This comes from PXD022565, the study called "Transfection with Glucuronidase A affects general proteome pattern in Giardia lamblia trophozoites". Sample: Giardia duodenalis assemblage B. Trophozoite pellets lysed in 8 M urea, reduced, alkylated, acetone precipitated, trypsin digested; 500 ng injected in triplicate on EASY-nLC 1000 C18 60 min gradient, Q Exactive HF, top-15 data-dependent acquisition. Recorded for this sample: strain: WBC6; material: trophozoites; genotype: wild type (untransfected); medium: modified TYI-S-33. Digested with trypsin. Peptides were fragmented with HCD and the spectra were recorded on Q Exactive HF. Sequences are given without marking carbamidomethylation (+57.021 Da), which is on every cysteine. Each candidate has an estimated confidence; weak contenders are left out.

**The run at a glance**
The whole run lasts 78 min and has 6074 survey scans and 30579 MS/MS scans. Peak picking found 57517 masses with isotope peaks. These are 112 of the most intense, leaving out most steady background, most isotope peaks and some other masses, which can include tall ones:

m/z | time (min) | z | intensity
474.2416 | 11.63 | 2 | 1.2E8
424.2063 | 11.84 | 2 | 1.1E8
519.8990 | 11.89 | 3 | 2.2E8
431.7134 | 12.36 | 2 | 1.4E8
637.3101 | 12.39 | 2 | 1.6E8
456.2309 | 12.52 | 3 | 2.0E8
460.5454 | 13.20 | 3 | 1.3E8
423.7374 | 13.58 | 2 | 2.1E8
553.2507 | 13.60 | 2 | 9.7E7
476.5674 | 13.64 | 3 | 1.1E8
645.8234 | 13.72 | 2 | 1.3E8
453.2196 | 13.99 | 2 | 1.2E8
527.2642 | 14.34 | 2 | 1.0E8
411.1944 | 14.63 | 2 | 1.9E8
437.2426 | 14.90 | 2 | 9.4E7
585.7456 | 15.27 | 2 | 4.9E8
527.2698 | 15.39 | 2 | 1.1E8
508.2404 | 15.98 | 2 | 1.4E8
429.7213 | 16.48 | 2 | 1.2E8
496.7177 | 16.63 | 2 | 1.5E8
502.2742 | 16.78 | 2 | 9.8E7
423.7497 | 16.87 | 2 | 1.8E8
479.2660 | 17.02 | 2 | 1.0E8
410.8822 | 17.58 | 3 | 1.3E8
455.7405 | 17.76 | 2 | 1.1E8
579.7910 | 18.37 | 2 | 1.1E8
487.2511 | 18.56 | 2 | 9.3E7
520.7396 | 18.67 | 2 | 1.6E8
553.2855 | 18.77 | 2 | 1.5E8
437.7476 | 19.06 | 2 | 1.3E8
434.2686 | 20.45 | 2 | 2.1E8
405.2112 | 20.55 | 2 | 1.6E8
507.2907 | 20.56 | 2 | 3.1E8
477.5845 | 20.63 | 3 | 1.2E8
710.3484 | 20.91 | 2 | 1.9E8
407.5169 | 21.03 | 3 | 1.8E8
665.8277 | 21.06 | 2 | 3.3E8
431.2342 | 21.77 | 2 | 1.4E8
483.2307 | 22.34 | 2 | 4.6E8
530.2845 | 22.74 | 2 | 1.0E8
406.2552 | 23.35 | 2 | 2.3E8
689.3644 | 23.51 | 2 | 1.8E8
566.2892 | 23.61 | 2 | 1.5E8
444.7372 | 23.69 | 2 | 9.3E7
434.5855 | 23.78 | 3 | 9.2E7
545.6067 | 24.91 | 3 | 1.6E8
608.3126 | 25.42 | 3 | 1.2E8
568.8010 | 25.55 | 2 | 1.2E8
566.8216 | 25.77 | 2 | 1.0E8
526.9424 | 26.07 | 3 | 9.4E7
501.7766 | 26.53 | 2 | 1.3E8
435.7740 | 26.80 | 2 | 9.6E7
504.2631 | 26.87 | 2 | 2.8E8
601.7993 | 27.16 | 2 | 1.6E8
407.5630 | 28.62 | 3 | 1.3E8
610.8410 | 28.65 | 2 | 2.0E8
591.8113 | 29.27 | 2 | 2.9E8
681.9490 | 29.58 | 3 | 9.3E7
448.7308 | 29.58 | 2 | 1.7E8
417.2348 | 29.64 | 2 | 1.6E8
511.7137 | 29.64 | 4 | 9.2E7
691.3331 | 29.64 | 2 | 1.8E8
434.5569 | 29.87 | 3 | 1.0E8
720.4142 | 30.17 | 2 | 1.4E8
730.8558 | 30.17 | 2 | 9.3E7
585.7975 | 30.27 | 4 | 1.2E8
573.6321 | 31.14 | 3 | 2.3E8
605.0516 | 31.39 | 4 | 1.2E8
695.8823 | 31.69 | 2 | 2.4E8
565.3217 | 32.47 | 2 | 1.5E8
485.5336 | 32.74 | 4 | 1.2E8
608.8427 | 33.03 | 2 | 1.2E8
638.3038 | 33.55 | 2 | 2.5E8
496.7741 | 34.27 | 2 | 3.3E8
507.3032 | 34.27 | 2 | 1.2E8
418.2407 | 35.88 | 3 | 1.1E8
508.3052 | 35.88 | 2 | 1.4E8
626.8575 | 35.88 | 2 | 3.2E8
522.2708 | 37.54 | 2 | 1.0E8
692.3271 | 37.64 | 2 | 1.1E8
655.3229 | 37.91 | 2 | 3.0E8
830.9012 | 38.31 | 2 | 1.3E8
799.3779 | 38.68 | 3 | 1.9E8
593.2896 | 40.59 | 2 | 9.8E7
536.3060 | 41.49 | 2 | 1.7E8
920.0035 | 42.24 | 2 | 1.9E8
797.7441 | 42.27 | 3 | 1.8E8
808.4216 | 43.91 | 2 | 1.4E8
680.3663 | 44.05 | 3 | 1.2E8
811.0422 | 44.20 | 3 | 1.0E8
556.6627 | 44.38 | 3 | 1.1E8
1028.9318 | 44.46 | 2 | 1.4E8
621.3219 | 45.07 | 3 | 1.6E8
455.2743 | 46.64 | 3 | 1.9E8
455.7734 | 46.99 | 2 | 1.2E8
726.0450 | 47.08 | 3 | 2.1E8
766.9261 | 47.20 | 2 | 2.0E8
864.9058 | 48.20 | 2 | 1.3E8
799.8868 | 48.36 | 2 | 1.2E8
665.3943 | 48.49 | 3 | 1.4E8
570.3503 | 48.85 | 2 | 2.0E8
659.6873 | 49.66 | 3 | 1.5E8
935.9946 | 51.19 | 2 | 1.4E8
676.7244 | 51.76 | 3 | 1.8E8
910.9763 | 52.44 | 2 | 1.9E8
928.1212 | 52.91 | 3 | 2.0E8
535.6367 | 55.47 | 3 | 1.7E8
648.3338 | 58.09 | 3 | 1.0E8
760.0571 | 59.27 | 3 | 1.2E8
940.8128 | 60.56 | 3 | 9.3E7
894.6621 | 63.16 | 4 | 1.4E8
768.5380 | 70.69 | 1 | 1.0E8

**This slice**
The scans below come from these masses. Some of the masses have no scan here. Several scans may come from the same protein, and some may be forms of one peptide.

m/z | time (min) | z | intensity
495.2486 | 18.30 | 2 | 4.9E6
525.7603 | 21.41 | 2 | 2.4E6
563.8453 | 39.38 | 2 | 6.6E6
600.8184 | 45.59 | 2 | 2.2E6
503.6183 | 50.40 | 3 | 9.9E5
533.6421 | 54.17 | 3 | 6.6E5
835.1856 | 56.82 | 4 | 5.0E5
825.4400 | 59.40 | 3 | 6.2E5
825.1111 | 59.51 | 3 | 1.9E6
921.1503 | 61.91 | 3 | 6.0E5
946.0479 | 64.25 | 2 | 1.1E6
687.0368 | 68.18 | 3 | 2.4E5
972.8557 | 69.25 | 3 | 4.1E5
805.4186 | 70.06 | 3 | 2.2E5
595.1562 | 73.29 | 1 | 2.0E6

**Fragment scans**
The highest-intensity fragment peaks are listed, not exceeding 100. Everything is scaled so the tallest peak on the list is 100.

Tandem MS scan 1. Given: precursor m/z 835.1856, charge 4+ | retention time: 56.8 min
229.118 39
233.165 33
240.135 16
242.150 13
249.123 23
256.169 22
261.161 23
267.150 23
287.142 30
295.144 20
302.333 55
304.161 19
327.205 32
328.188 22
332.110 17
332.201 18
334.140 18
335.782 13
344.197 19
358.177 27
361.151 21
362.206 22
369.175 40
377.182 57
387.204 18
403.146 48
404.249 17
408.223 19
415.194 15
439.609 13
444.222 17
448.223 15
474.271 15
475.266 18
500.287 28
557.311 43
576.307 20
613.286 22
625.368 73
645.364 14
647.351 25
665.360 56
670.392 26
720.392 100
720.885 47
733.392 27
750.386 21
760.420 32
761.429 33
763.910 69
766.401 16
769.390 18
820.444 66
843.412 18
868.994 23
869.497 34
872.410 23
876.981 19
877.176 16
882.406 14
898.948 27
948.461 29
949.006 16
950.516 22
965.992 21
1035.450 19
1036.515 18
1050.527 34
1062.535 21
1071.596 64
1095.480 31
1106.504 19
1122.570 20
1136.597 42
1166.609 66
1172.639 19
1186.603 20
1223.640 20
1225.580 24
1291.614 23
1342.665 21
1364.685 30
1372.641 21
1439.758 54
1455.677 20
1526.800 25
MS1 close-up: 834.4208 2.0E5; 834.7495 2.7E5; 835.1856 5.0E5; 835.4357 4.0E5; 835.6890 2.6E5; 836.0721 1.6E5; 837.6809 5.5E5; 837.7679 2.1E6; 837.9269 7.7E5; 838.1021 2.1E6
Top hit: NVYADSSKTEPVFFILSPGVDPVKDVESLGK, probable
Fragment annotation: 404.25 y4; 267.15 y5 2+; 1071.60 y10; 1439.76 y14; 720.39 y14 2+; 1526.80 y15; 763.91 y15 2+; 820.44 y16 2+; 876.98 y17 2+; 950.52 y18 2+; 377.18 b3; 448.22 b4; 1095.48 b10; 1291.61 b12; 948.46 b9-H2O; 344.20 int(PVF); 369.18 int(PGVD); 408.22 int(FFI)

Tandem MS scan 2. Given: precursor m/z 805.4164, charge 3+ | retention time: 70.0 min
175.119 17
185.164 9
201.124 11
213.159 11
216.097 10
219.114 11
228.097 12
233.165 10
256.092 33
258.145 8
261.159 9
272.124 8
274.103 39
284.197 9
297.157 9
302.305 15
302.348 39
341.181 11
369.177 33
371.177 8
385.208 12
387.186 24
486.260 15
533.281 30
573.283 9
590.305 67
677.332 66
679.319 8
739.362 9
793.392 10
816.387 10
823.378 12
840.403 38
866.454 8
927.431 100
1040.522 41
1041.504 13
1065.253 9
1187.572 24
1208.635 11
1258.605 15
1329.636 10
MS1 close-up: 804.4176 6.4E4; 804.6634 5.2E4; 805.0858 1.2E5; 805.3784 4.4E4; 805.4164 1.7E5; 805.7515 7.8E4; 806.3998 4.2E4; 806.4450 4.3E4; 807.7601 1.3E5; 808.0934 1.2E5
Top hit: DGTLVGDVLITAAFISYSGPFNR selected as M+1, confident
Fragment annotation: 175.12 y1; 533.28 y4; 590.31 y5; 677.33 y6; 840.40 y7; 927.43 y8; 1040.52 y9; 1187.57 y10; 1258.61 y11; 1329.64 y12; 274.10 b3; 387.19 b4; 486.26 b5; 573.28 y5-NH3; 823.38 y7-NH3; 256.09 b3-H2O; 369.18 b4-H2O; 739.36 b8-H2O; 1208.64 b13-H2O; 185.16 int(LV-CO); 201.12 int(IS); 213.16 int(LV); 219.11 int(AF); 233.17 int(FI-CO); 261.16 int(FI); 272.12 int(VGD); 385.21 int(LVGD)

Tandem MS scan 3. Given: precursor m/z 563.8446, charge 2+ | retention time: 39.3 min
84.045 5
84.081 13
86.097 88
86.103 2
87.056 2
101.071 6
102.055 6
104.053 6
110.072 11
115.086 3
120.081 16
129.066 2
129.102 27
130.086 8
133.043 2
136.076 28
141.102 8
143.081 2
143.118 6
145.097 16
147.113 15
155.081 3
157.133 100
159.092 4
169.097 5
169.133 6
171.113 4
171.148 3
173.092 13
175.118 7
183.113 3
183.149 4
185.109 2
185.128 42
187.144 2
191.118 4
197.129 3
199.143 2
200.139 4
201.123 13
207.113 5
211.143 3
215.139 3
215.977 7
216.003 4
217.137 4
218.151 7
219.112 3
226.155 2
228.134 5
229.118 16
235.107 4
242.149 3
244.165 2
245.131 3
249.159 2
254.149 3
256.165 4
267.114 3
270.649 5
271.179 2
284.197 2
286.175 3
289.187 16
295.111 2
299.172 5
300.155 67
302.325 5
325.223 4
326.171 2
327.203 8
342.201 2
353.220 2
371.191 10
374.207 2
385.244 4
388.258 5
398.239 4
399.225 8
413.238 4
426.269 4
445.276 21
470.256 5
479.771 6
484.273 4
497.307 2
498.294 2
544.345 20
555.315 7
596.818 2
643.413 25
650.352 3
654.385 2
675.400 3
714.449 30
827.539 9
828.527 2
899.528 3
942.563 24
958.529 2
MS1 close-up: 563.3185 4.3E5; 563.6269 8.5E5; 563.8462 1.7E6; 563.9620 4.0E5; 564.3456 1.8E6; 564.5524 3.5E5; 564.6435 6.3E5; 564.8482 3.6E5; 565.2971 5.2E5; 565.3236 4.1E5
Top hit: AIDLAVVGVAAK, confident
Fragment annotation: 147.11 y1; 218.15 y2; 289.19 y3; 388.26 y4; 445.28 y5; 544.35 y6; 643.41 y7; 714.45 y8; 827.54 y9; 942.56 y10; 185.13 b2; 300.16 b3; 413.24 b4; 484.27 b5; 129.10 y1-H2O; 130.09 y1-NH3; 200.14 y2-H2O; 201.12 y2-NH3; 271.18 y3-H2O; 157.13 a2; 385.24 a4; 115.09 int(AA-CO); 143.08 int(AA); 143.12 int(AV-CO); 171.11 int(AV); 171.15 int(VV-CO); 199.14 int(VV); 228.13 int(GVA); 229.12 int(ID); 242.15 int(VAA); 256.17 int(VVG); 284.20 int(LAV); 299.17 int(GVAA); 327.20 int(AVVG); 342.20 int(IDL); 399.23 int(DLAV); 84.08 K-NH3 immonium; 86.10 L/I immonium

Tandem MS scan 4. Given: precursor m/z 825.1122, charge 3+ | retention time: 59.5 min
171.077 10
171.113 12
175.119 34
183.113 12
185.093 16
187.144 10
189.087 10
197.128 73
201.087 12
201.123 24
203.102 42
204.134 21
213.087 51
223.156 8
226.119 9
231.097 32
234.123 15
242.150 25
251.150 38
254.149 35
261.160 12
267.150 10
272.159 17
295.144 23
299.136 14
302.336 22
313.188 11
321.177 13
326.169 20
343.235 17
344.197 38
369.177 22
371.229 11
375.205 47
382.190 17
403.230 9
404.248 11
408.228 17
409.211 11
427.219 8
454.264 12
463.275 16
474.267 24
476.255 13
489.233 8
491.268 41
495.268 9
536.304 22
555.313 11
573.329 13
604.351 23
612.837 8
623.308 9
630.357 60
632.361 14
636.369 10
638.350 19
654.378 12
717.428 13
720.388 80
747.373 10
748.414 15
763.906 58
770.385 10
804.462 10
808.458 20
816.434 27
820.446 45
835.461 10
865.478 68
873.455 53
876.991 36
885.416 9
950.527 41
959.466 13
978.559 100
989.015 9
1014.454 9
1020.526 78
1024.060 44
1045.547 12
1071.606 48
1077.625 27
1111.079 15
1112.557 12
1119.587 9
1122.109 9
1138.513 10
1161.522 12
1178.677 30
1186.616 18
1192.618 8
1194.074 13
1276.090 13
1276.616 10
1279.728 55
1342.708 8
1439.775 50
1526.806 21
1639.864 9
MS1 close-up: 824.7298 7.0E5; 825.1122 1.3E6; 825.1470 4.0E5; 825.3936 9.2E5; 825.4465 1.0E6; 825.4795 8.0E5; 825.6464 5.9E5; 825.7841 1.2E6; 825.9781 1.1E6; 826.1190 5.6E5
Against scan 1, the neutral mass is about 864.40 Da lighter. Recurring here: scan 1's y10, y14, y14 2+, y15, y15 2+, y16 2+, y17 2+ and y18 2+. Shifted by that mass: that scan's b12 to 427.22 (b4 here).
Top hit: TEPVFFILSPGVDPVKDVESLGK, confident
Fragment annotation: 204.13 y2; 404.25 y4; 267.15 y5 2+; 632.36 y6; 1071.61 y10; 536.30 y10 2+; 1186.62 y11; 1342.71 y13; 1439.78 y14; 720.39 y14 2+; 1526.81 y15; 763.91 y15 2+; 820.45 y16 2+; 876.99 y17 2+; 950.53 y18 2+; 1024.06 y19 2+; 1122.11 y21 2+; 748.41 y21 3+; 231.10 b2; 427.22 b4; 213.09 b2-H2O; 409.21 b4-H2O; 816.43 b7-H2O; 203.10 a2; 254.15 int(PGV); 326.17 int(EPV); 344.20 int(PVF); 369.18 int(PGVD); 408.23 int(FFI); 491.27 int(PVFF); 604.35 int(PVFFI); 717.43 int(PVFFIL)
Likely also present: LSAVTTVIGGIFGLSSK (2+, m/z 825.48): 201.12 b2; 272.16 b3; 321.18 y3; 371.23 b4; 638.35 y6; 808.46 y8; 865.48 y9; 978.56 y10; 1077.63 y11; 1178.68 y12; 1279.73 y13

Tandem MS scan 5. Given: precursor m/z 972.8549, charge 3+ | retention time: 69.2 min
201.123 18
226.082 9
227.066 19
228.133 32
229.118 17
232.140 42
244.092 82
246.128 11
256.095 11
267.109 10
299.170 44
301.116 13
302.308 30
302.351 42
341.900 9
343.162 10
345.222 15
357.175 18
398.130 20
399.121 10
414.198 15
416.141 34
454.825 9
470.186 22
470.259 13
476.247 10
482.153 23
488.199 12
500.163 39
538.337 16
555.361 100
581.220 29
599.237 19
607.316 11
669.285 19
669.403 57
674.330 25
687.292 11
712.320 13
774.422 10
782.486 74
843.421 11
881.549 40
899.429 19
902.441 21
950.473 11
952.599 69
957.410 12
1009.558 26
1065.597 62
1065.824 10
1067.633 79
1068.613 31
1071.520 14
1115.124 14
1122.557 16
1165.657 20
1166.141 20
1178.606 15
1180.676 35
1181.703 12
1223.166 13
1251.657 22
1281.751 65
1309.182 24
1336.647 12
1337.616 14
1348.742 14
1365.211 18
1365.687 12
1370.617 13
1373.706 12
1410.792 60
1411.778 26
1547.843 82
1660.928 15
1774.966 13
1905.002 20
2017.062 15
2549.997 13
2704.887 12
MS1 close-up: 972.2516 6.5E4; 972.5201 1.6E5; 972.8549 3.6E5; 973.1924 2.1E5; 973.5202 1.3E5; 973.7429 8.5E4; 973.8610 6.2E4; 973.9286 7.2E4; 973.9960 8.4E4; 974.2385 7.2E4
Top hit: AVQDGDTVIIENIHETIDAVLNPLLGR selected as M+1, confident
Fragment annotation: 232.14 y2; 345.22 y3; 555.36 y5; 669.40 y6; 782.49 y7; 881.55 y8; 952.60 y9; 1067.63 y10; 1281.75 y12; 1410.79 y13; 1547.84 y14; 774.42 y14 2+; 1660.93 y15; 1774.97 y16; 1065.60 y19 2+; 1115.12 y20 2+; 1165.66 y21 2+; 1223.17 y22 2+; 1309.18 y24 2+; 299.17 b3; 414.20 b4; 687.29 b7; 538.34 y5-NH3; 669.29 b7-H2O; 201.12 int(TV); 228.13 int(VQ); 229.12 int(ID); 244.09 int(QD); 267.11 int(HE); 343.16 int(VQD); 357.18 int(IEN); 416.14 int(QDGD); 470.26 int(IIEN)

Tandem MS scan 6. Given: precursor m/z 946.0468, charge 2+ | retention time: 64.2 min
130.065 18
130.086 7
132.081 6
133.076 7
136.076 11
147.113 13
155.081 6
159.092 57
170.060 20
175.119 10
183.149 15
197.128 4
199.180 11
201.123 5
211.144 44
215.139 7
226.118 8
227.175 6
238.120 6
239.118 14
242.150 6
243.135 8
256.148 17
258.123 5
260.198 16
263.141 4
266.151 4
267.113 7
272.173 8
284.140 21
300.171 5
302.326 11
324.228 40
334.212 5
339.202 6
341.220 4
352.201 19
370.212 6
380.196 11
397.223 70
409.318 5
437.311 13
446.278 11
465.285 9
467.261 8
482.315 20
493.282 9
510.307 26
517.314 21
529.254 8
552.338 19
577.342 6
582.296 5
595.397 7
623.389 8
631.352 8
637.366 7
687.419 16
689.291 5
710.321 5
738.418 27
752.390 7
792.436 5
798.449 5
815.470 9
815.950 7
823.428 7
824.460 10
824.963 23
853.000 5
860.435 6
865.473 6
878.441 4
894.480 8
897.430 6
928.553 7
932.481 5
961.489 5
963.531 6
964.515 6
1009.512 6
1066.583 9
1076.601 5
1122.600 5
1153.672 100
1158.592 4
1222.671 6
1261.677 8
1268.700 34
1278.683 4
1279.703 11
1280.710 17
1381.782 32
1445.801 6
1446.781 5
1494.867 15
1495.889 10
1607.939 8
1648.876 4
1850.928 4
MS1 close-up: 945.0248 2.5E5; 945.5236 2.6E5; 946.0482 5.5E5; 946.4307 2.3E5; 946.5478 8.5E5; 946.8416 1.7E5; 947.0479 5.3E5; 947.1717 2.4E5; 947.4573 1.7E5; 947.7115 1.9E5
Top hit: WPLIIDPQLQGIAWIK, confident
Fragment annotation: 147.11 y1; 260.20 y2; 446.28 y3; 517.31 y4; 687.42 y6; 815.47 y7; 928.55 y8; 1153.67 y10; 577.34 y10 2+; 1268.70 y11; 1381.78 y12; 1494.87 y13; 1607.94 y14; 853.00 y15 2+; 284.14 b2; 397.22 b3; 510.31 b4; 623.39 b5; 738.42 b6; 963.53 b8; 1076.60 b9; 1261.68 b11; 1445.80 b13; 130.09 y1-NH3; 798.45 y7-NH3; 256.15 a2; 482.32 a4; 595.40 a5; 183.15 int(PL-CO); 199.18 int(LI-CO); 211.14 int(PL); 226.12 int(PQ); 227.18 int(LI); 242.15 int(QL); 258.12 int(AW); 272.17 int(WI-CO); 300.17 int(WI); 324.23 int(PLI); 339.20 int(PQL); 437.31 int(PLII); 467.26 int(PQLQ); 552.34 int(PLIID); 637.37 int(PQLQGI); 159.09 W immonium

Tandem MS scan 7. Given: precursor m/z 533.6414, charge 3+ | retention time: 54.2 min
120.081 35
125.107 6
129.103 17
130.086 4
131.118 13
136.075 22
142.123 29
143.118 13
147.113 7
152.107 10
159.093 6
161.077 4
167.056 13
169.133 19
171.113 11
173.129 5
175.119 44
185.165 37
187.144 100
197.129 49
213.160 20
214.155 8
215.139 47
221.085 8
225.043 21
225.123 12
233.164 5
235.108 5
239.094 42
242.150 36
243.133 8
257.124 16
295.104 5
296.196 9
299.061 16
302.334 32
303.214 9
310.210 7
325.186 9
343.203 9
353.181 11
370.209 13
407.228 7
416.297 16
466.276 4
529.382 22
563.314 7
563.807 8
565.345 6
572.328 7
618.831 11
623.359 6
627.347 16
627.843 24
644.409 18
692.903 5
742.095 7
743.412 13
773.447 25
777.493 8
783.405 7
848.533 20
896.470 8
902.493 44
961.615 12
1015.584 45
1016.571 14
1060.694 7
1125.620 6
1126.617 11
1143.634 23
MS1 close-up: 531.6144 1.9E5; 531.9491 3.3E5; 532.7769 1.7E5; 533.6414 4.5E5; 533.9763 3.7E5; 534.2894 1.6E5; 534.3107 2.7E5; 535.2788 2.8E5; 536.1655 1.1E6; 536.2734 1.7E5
Top hit: ITLQQLEEDLLKR, confident
Fragment annotation: 175.12 y1; 303.21 y2; 416.30 y3; 529.38 y4; 644.41 y5; 773.45 y6; 902.49 y7; 1015.58 y8; 1143.63 y9; 572.33 y9 2+; 743.41 y12 2+; 215.14 b2; 1125.62 y9-H2O; 1126.62 y9-NH3; 563.31 y9-H2O 2+; 563.81 y9-NH3 2+; 627.35 y10-H2O 2+; 627.84 y10-NH3 2+; 197.13 b2-H2O; 310.21 b3-H2O; 187.14 a2; 214.16 int(LQ-CO); 225.12 int(LE-H2O); 242.15 int(LQ); 243.13 int(LE); 257.12 int(QQ); 370.21 int(LQQ)

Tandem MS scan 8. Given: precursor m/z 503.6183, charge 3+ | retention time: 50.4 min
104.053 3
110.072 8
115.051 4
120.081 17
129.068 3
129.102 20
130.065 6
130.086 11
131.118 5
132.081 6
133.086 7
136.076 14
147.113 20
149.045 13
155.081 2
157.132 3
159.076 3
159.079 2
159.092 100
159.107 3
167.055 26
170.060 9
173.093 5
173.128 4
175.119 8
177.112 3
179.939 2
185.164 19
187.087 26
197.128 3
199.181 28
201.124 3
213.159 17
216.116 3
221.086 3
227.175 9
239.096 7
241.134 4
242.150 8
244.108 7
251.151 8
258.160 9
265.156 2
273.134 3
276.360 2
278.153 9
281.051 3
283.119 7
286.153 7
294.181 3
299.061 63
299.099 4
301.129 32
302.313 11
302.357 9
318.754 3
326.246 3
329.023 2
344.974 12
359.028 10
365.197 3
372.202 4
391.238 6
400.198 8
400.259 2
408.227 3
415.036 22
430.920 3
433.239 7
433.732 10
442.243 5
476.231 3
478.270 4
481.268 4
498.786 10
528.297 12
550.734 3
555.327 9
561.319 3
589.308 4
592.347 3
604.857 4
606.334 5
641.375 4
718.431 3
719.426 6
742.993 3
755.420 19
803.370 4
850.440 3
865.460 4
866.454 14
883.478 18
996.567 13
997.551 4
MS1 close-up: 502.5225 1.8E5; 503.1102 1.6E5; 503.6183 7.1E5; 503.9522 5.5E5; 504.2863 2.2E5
Top hit: GGWVLLQNIHLMK, confident
Fragment annotation: 147.11 y1; 278.15 y2; 391.24 y3; 528.30 y4; 641.38 y5; 755.42 y6; 883.48 y7; 442.24 y7 2+; 996.57 y8; 498.79 y8 2+; 555.33 y9 2+; 604.86 y10 2+; 115.05 b2; 301.13 b3; 400.20 b4; 129.10 y1-H2O; 130.09 y1-NH3; 866.45 y7-NH3; 433.73 y7-NH3 2+; 283.12 b3-H2O; 273.13 a3; 372.20 a4; 326.25 int(VLL); 104.05 M immonium; 110.07 H immonium; 159.09 W immonium

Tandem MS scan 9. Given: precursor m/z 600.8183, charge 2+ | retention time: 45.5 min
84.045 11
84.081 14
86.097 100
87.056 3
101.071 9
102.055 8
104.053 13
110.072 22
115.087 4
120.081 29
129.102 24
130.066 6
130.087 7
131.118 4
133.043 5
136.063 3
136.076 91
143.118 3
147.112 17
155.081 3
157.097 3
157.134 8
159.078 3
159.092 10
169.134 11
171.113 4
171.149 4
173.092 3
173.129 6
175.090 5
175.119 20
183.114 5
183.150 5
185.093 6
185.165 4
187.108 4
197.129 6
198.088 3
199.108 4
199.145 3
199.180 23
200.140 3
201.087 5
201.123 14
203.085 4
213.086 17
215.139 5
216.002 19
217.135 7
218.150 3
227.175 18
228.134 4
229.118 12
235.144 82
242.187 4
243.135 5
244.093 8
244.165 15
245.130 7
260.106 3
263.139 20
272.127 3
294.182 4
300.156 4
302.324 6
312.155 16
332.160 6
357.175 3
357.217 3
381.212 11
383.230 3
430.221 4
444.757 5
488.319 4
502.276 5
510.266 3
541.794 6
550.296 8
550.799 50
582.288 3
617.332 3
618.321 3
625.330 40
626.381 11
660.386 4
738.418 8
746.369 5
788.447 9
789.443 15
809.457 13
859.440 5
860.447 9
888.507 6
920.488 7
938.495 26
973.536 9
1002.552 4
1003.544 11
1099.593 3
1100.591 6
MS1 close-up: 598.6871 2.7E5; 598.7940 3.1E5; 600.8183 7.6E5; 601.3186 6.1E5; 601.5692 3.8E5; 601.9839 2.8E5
Top hit: YVEALPFSFK, confident
Fragment annotation: 147.11 y1; 294.18 y2; 381.21 y3; 625.33 y5; 738.42 y6; 809.46 y7; 938.50 y8; 263.14 b2; 129.10 y1-H2O; 130.09 y1-NH3; 510.27 y4-H2O; 920.49 y8-H2O; 245.13 b2-H2O; 235.14 a2; 173.09 int(EA-CO); 201.09 int(EA); 201.12 int(VE-CO); 229.12 int(VE); 300.16 int(VEA); 332.16 int(PFS); 84.05 E-H2O immonium; 84.08 K-NH3 immonium; 86.10 L/I immonium; 102.06 E immonium; 120.08 F immonium; 136.08 Y immonium

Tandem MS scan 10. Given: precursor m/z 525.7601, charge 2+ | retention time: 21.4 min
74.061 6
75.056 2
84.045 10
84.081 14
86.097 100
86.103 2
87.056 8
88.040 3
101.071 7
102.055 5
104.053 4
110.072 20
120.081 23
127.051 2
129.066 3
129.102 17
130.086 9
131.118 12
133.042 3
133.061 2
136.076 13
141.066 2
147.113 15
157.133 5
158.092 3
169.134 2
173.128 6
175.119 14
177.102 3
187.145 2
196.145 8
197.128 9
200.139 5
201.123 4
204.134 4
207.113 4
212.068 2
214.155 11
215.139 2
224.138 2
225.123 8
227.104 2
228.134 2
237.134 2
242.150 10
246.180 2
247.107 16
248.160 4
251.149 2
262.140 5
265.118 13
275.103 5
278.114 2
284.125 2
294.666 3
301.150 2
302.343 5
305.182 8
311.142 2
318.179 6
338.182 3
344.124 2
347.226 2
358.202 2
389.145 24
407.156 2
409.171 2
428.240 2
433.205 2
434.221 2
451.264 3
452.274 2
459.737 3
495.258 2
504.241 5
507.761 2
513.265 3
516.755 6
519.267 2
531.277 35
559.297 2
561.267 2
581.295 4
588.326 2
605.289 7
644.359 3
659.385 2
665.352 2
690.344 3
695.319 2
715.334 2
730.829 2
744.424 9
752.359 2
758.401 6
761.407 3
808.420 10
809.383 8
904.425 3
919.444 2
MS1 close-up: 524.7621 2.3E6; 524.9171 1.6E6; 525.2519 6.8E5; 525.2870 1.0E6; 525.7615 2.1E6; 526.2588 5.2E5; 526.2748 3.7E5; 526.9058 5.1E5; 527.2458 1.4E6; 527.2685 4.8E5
Top hit: QLGFTADNGK, probable
Fragment annotation: 147.11 y1; 204.13 y2; 318.18 y3; 433.21 y4; 504.24 y5; 605.29 y6; 752.36 y7; 809.38 y8; 242.15 b2; 904.43 b9; 129.10 y1-H2O; 130.09 y1-NH3; 301.15 y3-NH3; 224.14 b2-H2O; 225.12 b2-NH3; 715.33 b7-H2O; 101.07 a1; 214.16 a2; 516.76 precursor-H2O 2+; 74.06 T immonium; 84.05 Q-NH3 immonium; 84.08 K-NH3 immonium; 86.10 L/I immonium; 87.06 N immonium; 88.04 D immonium; 120.08 F immonium

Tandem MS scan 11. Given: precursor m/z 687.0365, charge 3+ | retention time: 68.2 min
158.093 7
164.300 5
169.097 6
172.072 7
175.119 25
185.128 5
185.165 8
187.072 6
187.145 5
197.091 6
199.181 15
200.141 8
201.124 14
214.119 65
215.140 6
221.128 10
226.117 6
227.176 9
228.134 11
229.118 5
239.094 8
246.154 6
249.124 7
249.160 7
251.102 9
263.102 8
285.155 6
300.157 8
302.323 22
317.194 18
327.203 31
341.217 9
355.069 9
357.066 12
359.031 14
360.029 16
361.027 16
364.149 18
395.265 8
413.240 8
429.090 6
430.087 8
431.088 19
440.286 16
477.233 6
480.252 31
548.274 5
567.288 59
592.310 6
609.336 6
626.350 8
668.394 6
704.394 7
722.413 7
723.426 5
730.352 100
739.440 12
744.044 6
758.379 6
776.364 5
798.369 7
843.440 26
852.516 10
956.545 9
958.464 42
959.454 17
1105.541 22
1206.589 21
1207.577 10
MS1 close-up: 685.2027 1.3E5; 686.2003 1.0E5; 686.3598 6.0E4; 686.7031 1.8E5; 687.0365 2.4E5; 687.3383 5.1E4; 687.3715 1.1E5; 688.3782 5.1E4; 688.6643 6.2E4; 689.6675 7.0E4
Top hit: VNILLDALTFDIYSYAAR selected as M+1, confident
Fragment annotation: 175.12 y1; 246.15 y2; 317.19 y3; 480.25 y4; 567.29 y5; 730.35 y6; 843.44 y7; 958.46 y8; 1105.54 y9; 1206.59 y10; 214.12 b2; 327.20 b3; 440.29 b4; 668.39 b6; 739.44 b7; 852.52 b8; 158.09 y1-NH3; 197.09 b2-NH3; 722.41 b7-NH3; 185.13 int(AL); 187.07 int(DA); 187.15 int(LT-CO); 199.18 int(IL-CO); 200.14 int(NI-CO); 201.12 int(LD-CO); 215.14 int(LT); 221.13 int(TF-CO); 227.18 int(IL); 228.13 int(NI); 229.12 int(LD); 249.12 int(TF); 251.10 int(YS); 263.10 int(FD); 300.16 int(LDA); 341.22 int(NIL); 364.15 int(TFD); 413.24 int(LLDA); 477.23 int(LTFD)

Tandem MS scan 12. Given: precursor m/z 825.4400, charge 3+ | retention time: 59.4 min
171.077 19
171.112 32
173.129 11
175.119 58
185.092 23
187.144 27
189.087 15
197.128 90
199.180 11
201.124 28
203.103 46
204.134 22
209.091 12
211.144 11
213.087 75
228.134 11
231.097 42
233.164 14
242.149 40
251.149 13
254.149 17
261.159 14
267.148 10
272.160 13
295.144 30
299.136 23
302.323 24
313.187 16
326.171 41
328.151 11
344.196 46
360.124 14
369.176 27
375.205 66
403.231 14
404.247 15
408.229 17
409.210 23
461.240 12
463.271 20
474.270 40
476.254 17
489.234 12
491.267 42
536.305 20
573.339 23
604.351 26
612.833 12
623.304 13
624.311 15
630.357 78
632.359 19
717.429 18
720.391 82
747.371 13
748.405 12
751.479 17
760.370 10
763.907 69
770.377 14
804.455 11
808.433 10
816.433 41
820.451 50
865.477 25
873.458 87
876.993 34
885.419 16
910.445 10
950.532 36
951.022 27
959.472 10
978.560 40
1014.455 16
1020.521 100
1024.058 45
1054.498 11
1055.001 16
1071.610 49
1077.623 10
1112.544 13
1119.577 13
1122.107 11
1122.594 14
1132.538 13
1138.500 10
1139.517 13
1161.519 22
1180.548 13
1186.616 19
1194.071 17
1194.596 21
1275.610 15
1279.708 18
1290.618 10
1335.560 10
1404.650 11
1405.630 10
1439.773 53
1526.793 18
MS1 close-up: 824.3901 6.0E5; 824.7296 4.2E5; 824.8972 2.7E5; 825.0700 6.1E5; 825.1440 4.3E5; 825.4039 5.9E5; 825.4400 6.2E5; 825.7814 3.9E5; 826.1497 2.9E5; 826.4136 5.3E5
Top hit: TEPVFFILSPGVDPVKDVESLGK selected as M+1, probable
Fragment annotation: 204.13 y2; 404.25 y4; 267.15 y5 2+; 632.36 y6; 1071.61 y10; 536.31 y10 2+; 1186.62 y11; 1439.77 y14; 720.39 y14 2+; 1526.79 y15; 763.91 y15 2+; 820.45 y16 2+; 876.99 y17 2+; 950.53 y18 2+; 1024.06 y19 2+; 1122.11 y21 2+; 231.10 b2; 328.15 b3; 213.09 b2-H2O; 409.21 b4-H2O; 816.43 b7-H2O; 203.10 a2; 254.15 int(PGV); 326.17 int(EPV); 344.20 int(PVF); 369.18 int(PGVD); 408.23 int(FFI); 491.27 int(PVFF); 604.35 int(PVFFI); 717.43 int(PVFFIL)

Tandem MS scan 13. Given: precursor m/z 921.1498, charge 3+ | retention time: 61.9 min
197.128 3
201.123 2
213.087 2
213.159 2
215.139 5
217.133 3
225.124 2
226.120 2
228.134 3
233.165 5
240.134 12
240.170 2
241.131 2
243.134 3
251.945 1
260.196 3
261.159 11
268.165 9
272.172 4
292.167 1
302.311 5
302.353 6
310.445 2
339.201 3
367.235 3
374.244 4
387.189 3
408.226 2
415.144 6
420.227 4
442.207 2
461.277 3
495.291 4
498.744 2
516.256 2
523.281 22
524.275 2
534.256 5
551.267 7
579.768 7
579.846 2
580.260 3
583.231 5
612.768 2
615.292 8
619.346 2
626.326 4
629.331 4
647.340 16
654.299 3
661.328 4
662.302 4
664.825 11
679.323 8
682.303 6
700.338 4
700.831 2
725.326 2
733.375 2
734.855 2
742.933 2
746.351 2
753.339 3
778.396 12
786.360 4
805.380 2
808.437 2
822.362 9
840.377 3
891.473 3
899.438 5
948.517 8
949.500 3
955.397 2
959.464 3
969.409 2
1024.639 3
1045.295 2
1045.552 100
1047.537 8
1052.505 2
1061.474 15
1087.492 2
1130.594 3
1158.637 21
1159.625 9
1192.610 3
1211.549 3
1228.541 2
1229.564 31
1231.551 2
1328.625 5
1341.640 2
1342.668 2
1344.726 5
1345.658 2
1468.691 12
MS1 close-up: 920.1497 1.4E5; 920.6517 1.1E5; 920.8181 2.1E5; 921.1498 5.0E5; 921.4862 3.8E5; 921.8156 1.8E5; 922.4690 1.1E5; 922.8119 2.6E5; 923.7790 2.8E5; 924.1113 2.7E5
Top hit: LFLSGEPDSDP[Oxidation]AVASVLPGIVQMCIK selected as M+2, probable
Fragment annotation: 260.20 y2; 420.23 y3; 551.27 y4; 679.32 y5; 778.40 y6; 891.47 y7; 1045.55 y9; 523.28 y9 2+; 1158.64 y10; 1344.73 y12; 261.16 b2; 374.24 b3; 461.28 b4; 647.34 b6; 1061.47 b10; 662.30 y5-NH3; 629.33 b6-H2O; 233.17 a2; 619.35 a6; 201.12 int(LS); 213.09 int(PD); 213.16 int(VL); 228.13 int(VQ); 268.17 int(LPG); 367.24 int(VLPG); 387.19 int(LSGE); 415.14 int(PDSD); 495.29 int(PGIVQ)

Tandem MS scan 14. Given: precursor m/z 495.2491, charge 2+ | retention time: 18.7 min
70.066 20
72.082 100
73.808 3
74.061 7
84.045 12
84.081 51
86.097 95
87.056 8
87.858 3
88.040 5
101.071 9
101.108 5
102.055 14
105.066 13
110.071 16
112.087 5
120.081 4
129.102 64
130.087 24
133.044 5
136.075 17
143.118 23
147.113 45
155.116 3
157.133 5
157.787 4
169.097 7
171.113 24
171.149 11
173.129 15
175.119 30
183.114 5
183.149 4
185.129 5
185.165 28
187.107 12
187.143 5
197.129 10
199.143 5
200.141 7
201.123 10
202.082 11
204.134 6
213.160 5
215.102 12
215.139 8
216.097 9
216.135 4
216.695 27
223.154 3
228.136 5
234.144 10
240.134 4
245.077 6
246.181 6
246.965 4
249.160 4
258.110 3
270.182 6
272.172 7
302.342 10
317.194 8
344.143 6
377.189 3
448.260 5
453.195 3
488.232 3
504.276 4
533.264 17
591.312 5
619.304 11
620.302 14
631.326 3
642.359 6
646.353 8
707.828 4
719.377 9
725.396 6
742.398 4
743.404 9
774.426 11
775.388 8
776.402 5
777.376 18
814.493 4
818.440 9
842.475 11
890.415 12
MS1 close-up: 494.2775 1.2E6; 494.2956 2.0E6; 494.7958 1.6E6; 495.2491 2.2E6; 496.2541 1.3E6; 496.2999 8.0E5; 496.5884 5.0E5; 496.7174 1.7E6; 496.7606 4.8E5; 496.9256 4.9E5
Top hit: VDELTDAAR, confident
Fragment annotation: 175.12 y1; 317.19 y3; 533.26 y5; 646.35 y6; 775.39 y7; 890.42 y8; 215.10 b2; 344.14 b3; 187.11 a2; 258.11 int(DAA); 72.08 V immonium; 74.06 T immonium; 84.05 E-H2O immonium; 86.10 L/I immonium; 88.04 D immonium; 102.06 E immonium; 112.09 R-NH3 immonium

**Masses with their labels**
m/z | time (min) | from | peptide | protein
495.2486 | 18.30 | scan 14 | VDELTDAAR | -
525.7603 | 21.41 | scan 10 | QLGFTADNGK | Dynein heavy chain (A0A132NWJ9)
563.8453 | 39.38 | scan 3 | AIDLAVVGVAAK | -
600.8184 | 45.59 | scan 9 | YVEALPFSFK | Dynein heavy chain (A0A132NWJ9)
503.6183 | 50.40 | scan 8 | GGWVLLQNIHLMK | Dynein heavy chain (A0A132NWJ9)
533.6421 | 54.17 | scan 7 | ITLQQLEEDLLKR | Dynein heavy chain (A0A132NWJ9)
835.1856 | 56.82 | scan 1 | NVYADSSKTEPVFFILSPGVDPVKDVESLGK | Dynein heavy chain (A0A132NWJ9)
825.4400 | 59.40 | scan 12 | TEPVFFILSPGVDPVKDVESLGK selected as M+1 | Dynein heavy chain (A0A132NWJ9)
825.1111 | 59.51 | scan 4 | TEPVFFILSPGVDPVKDVESLGK | Dynein heavy chain (A0A132NWJ9)
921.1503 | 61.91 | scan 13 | LFLSGEPDSDP[Oxidation]AVASVLPGIVQMCIK selected as M+2 | Dynein heavy chain (A0A132NWJ9)
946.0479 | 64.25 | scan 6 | WPLIIDPQLQGIAWIK | Dynein heavy chain (A0A132NWJ9)
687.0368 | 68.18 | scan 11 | VNILLDALTFDIYSYAAR selected as M+1 | Dynein heavy chain (A0A132NWJ9)
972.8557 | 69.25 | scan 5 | AVQDGDTVIIENIHETIDAVLNPLLGR selected as M+1 | Dynein heavy chain (A0A132NWJ9)
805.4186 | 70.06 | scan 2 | DGTLVGDVLITAAFISYSGPFNR selected as M+1 | Dynein heavy chain (A0A132NWJ9)
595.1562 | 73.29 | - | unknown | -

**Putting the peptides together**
- Scans 1, 2, 4, 5, 6, 7, 8, 9, 10, 11, 12 and 13: 11 peptides of Dynein heavy chain (QR46_1571, A0A132NWJ9). These scans cover residues 29-51, 115-130, 211-237, 326-338, 439-456, 593-643, 668-680 and 704-729 of its 792 residues.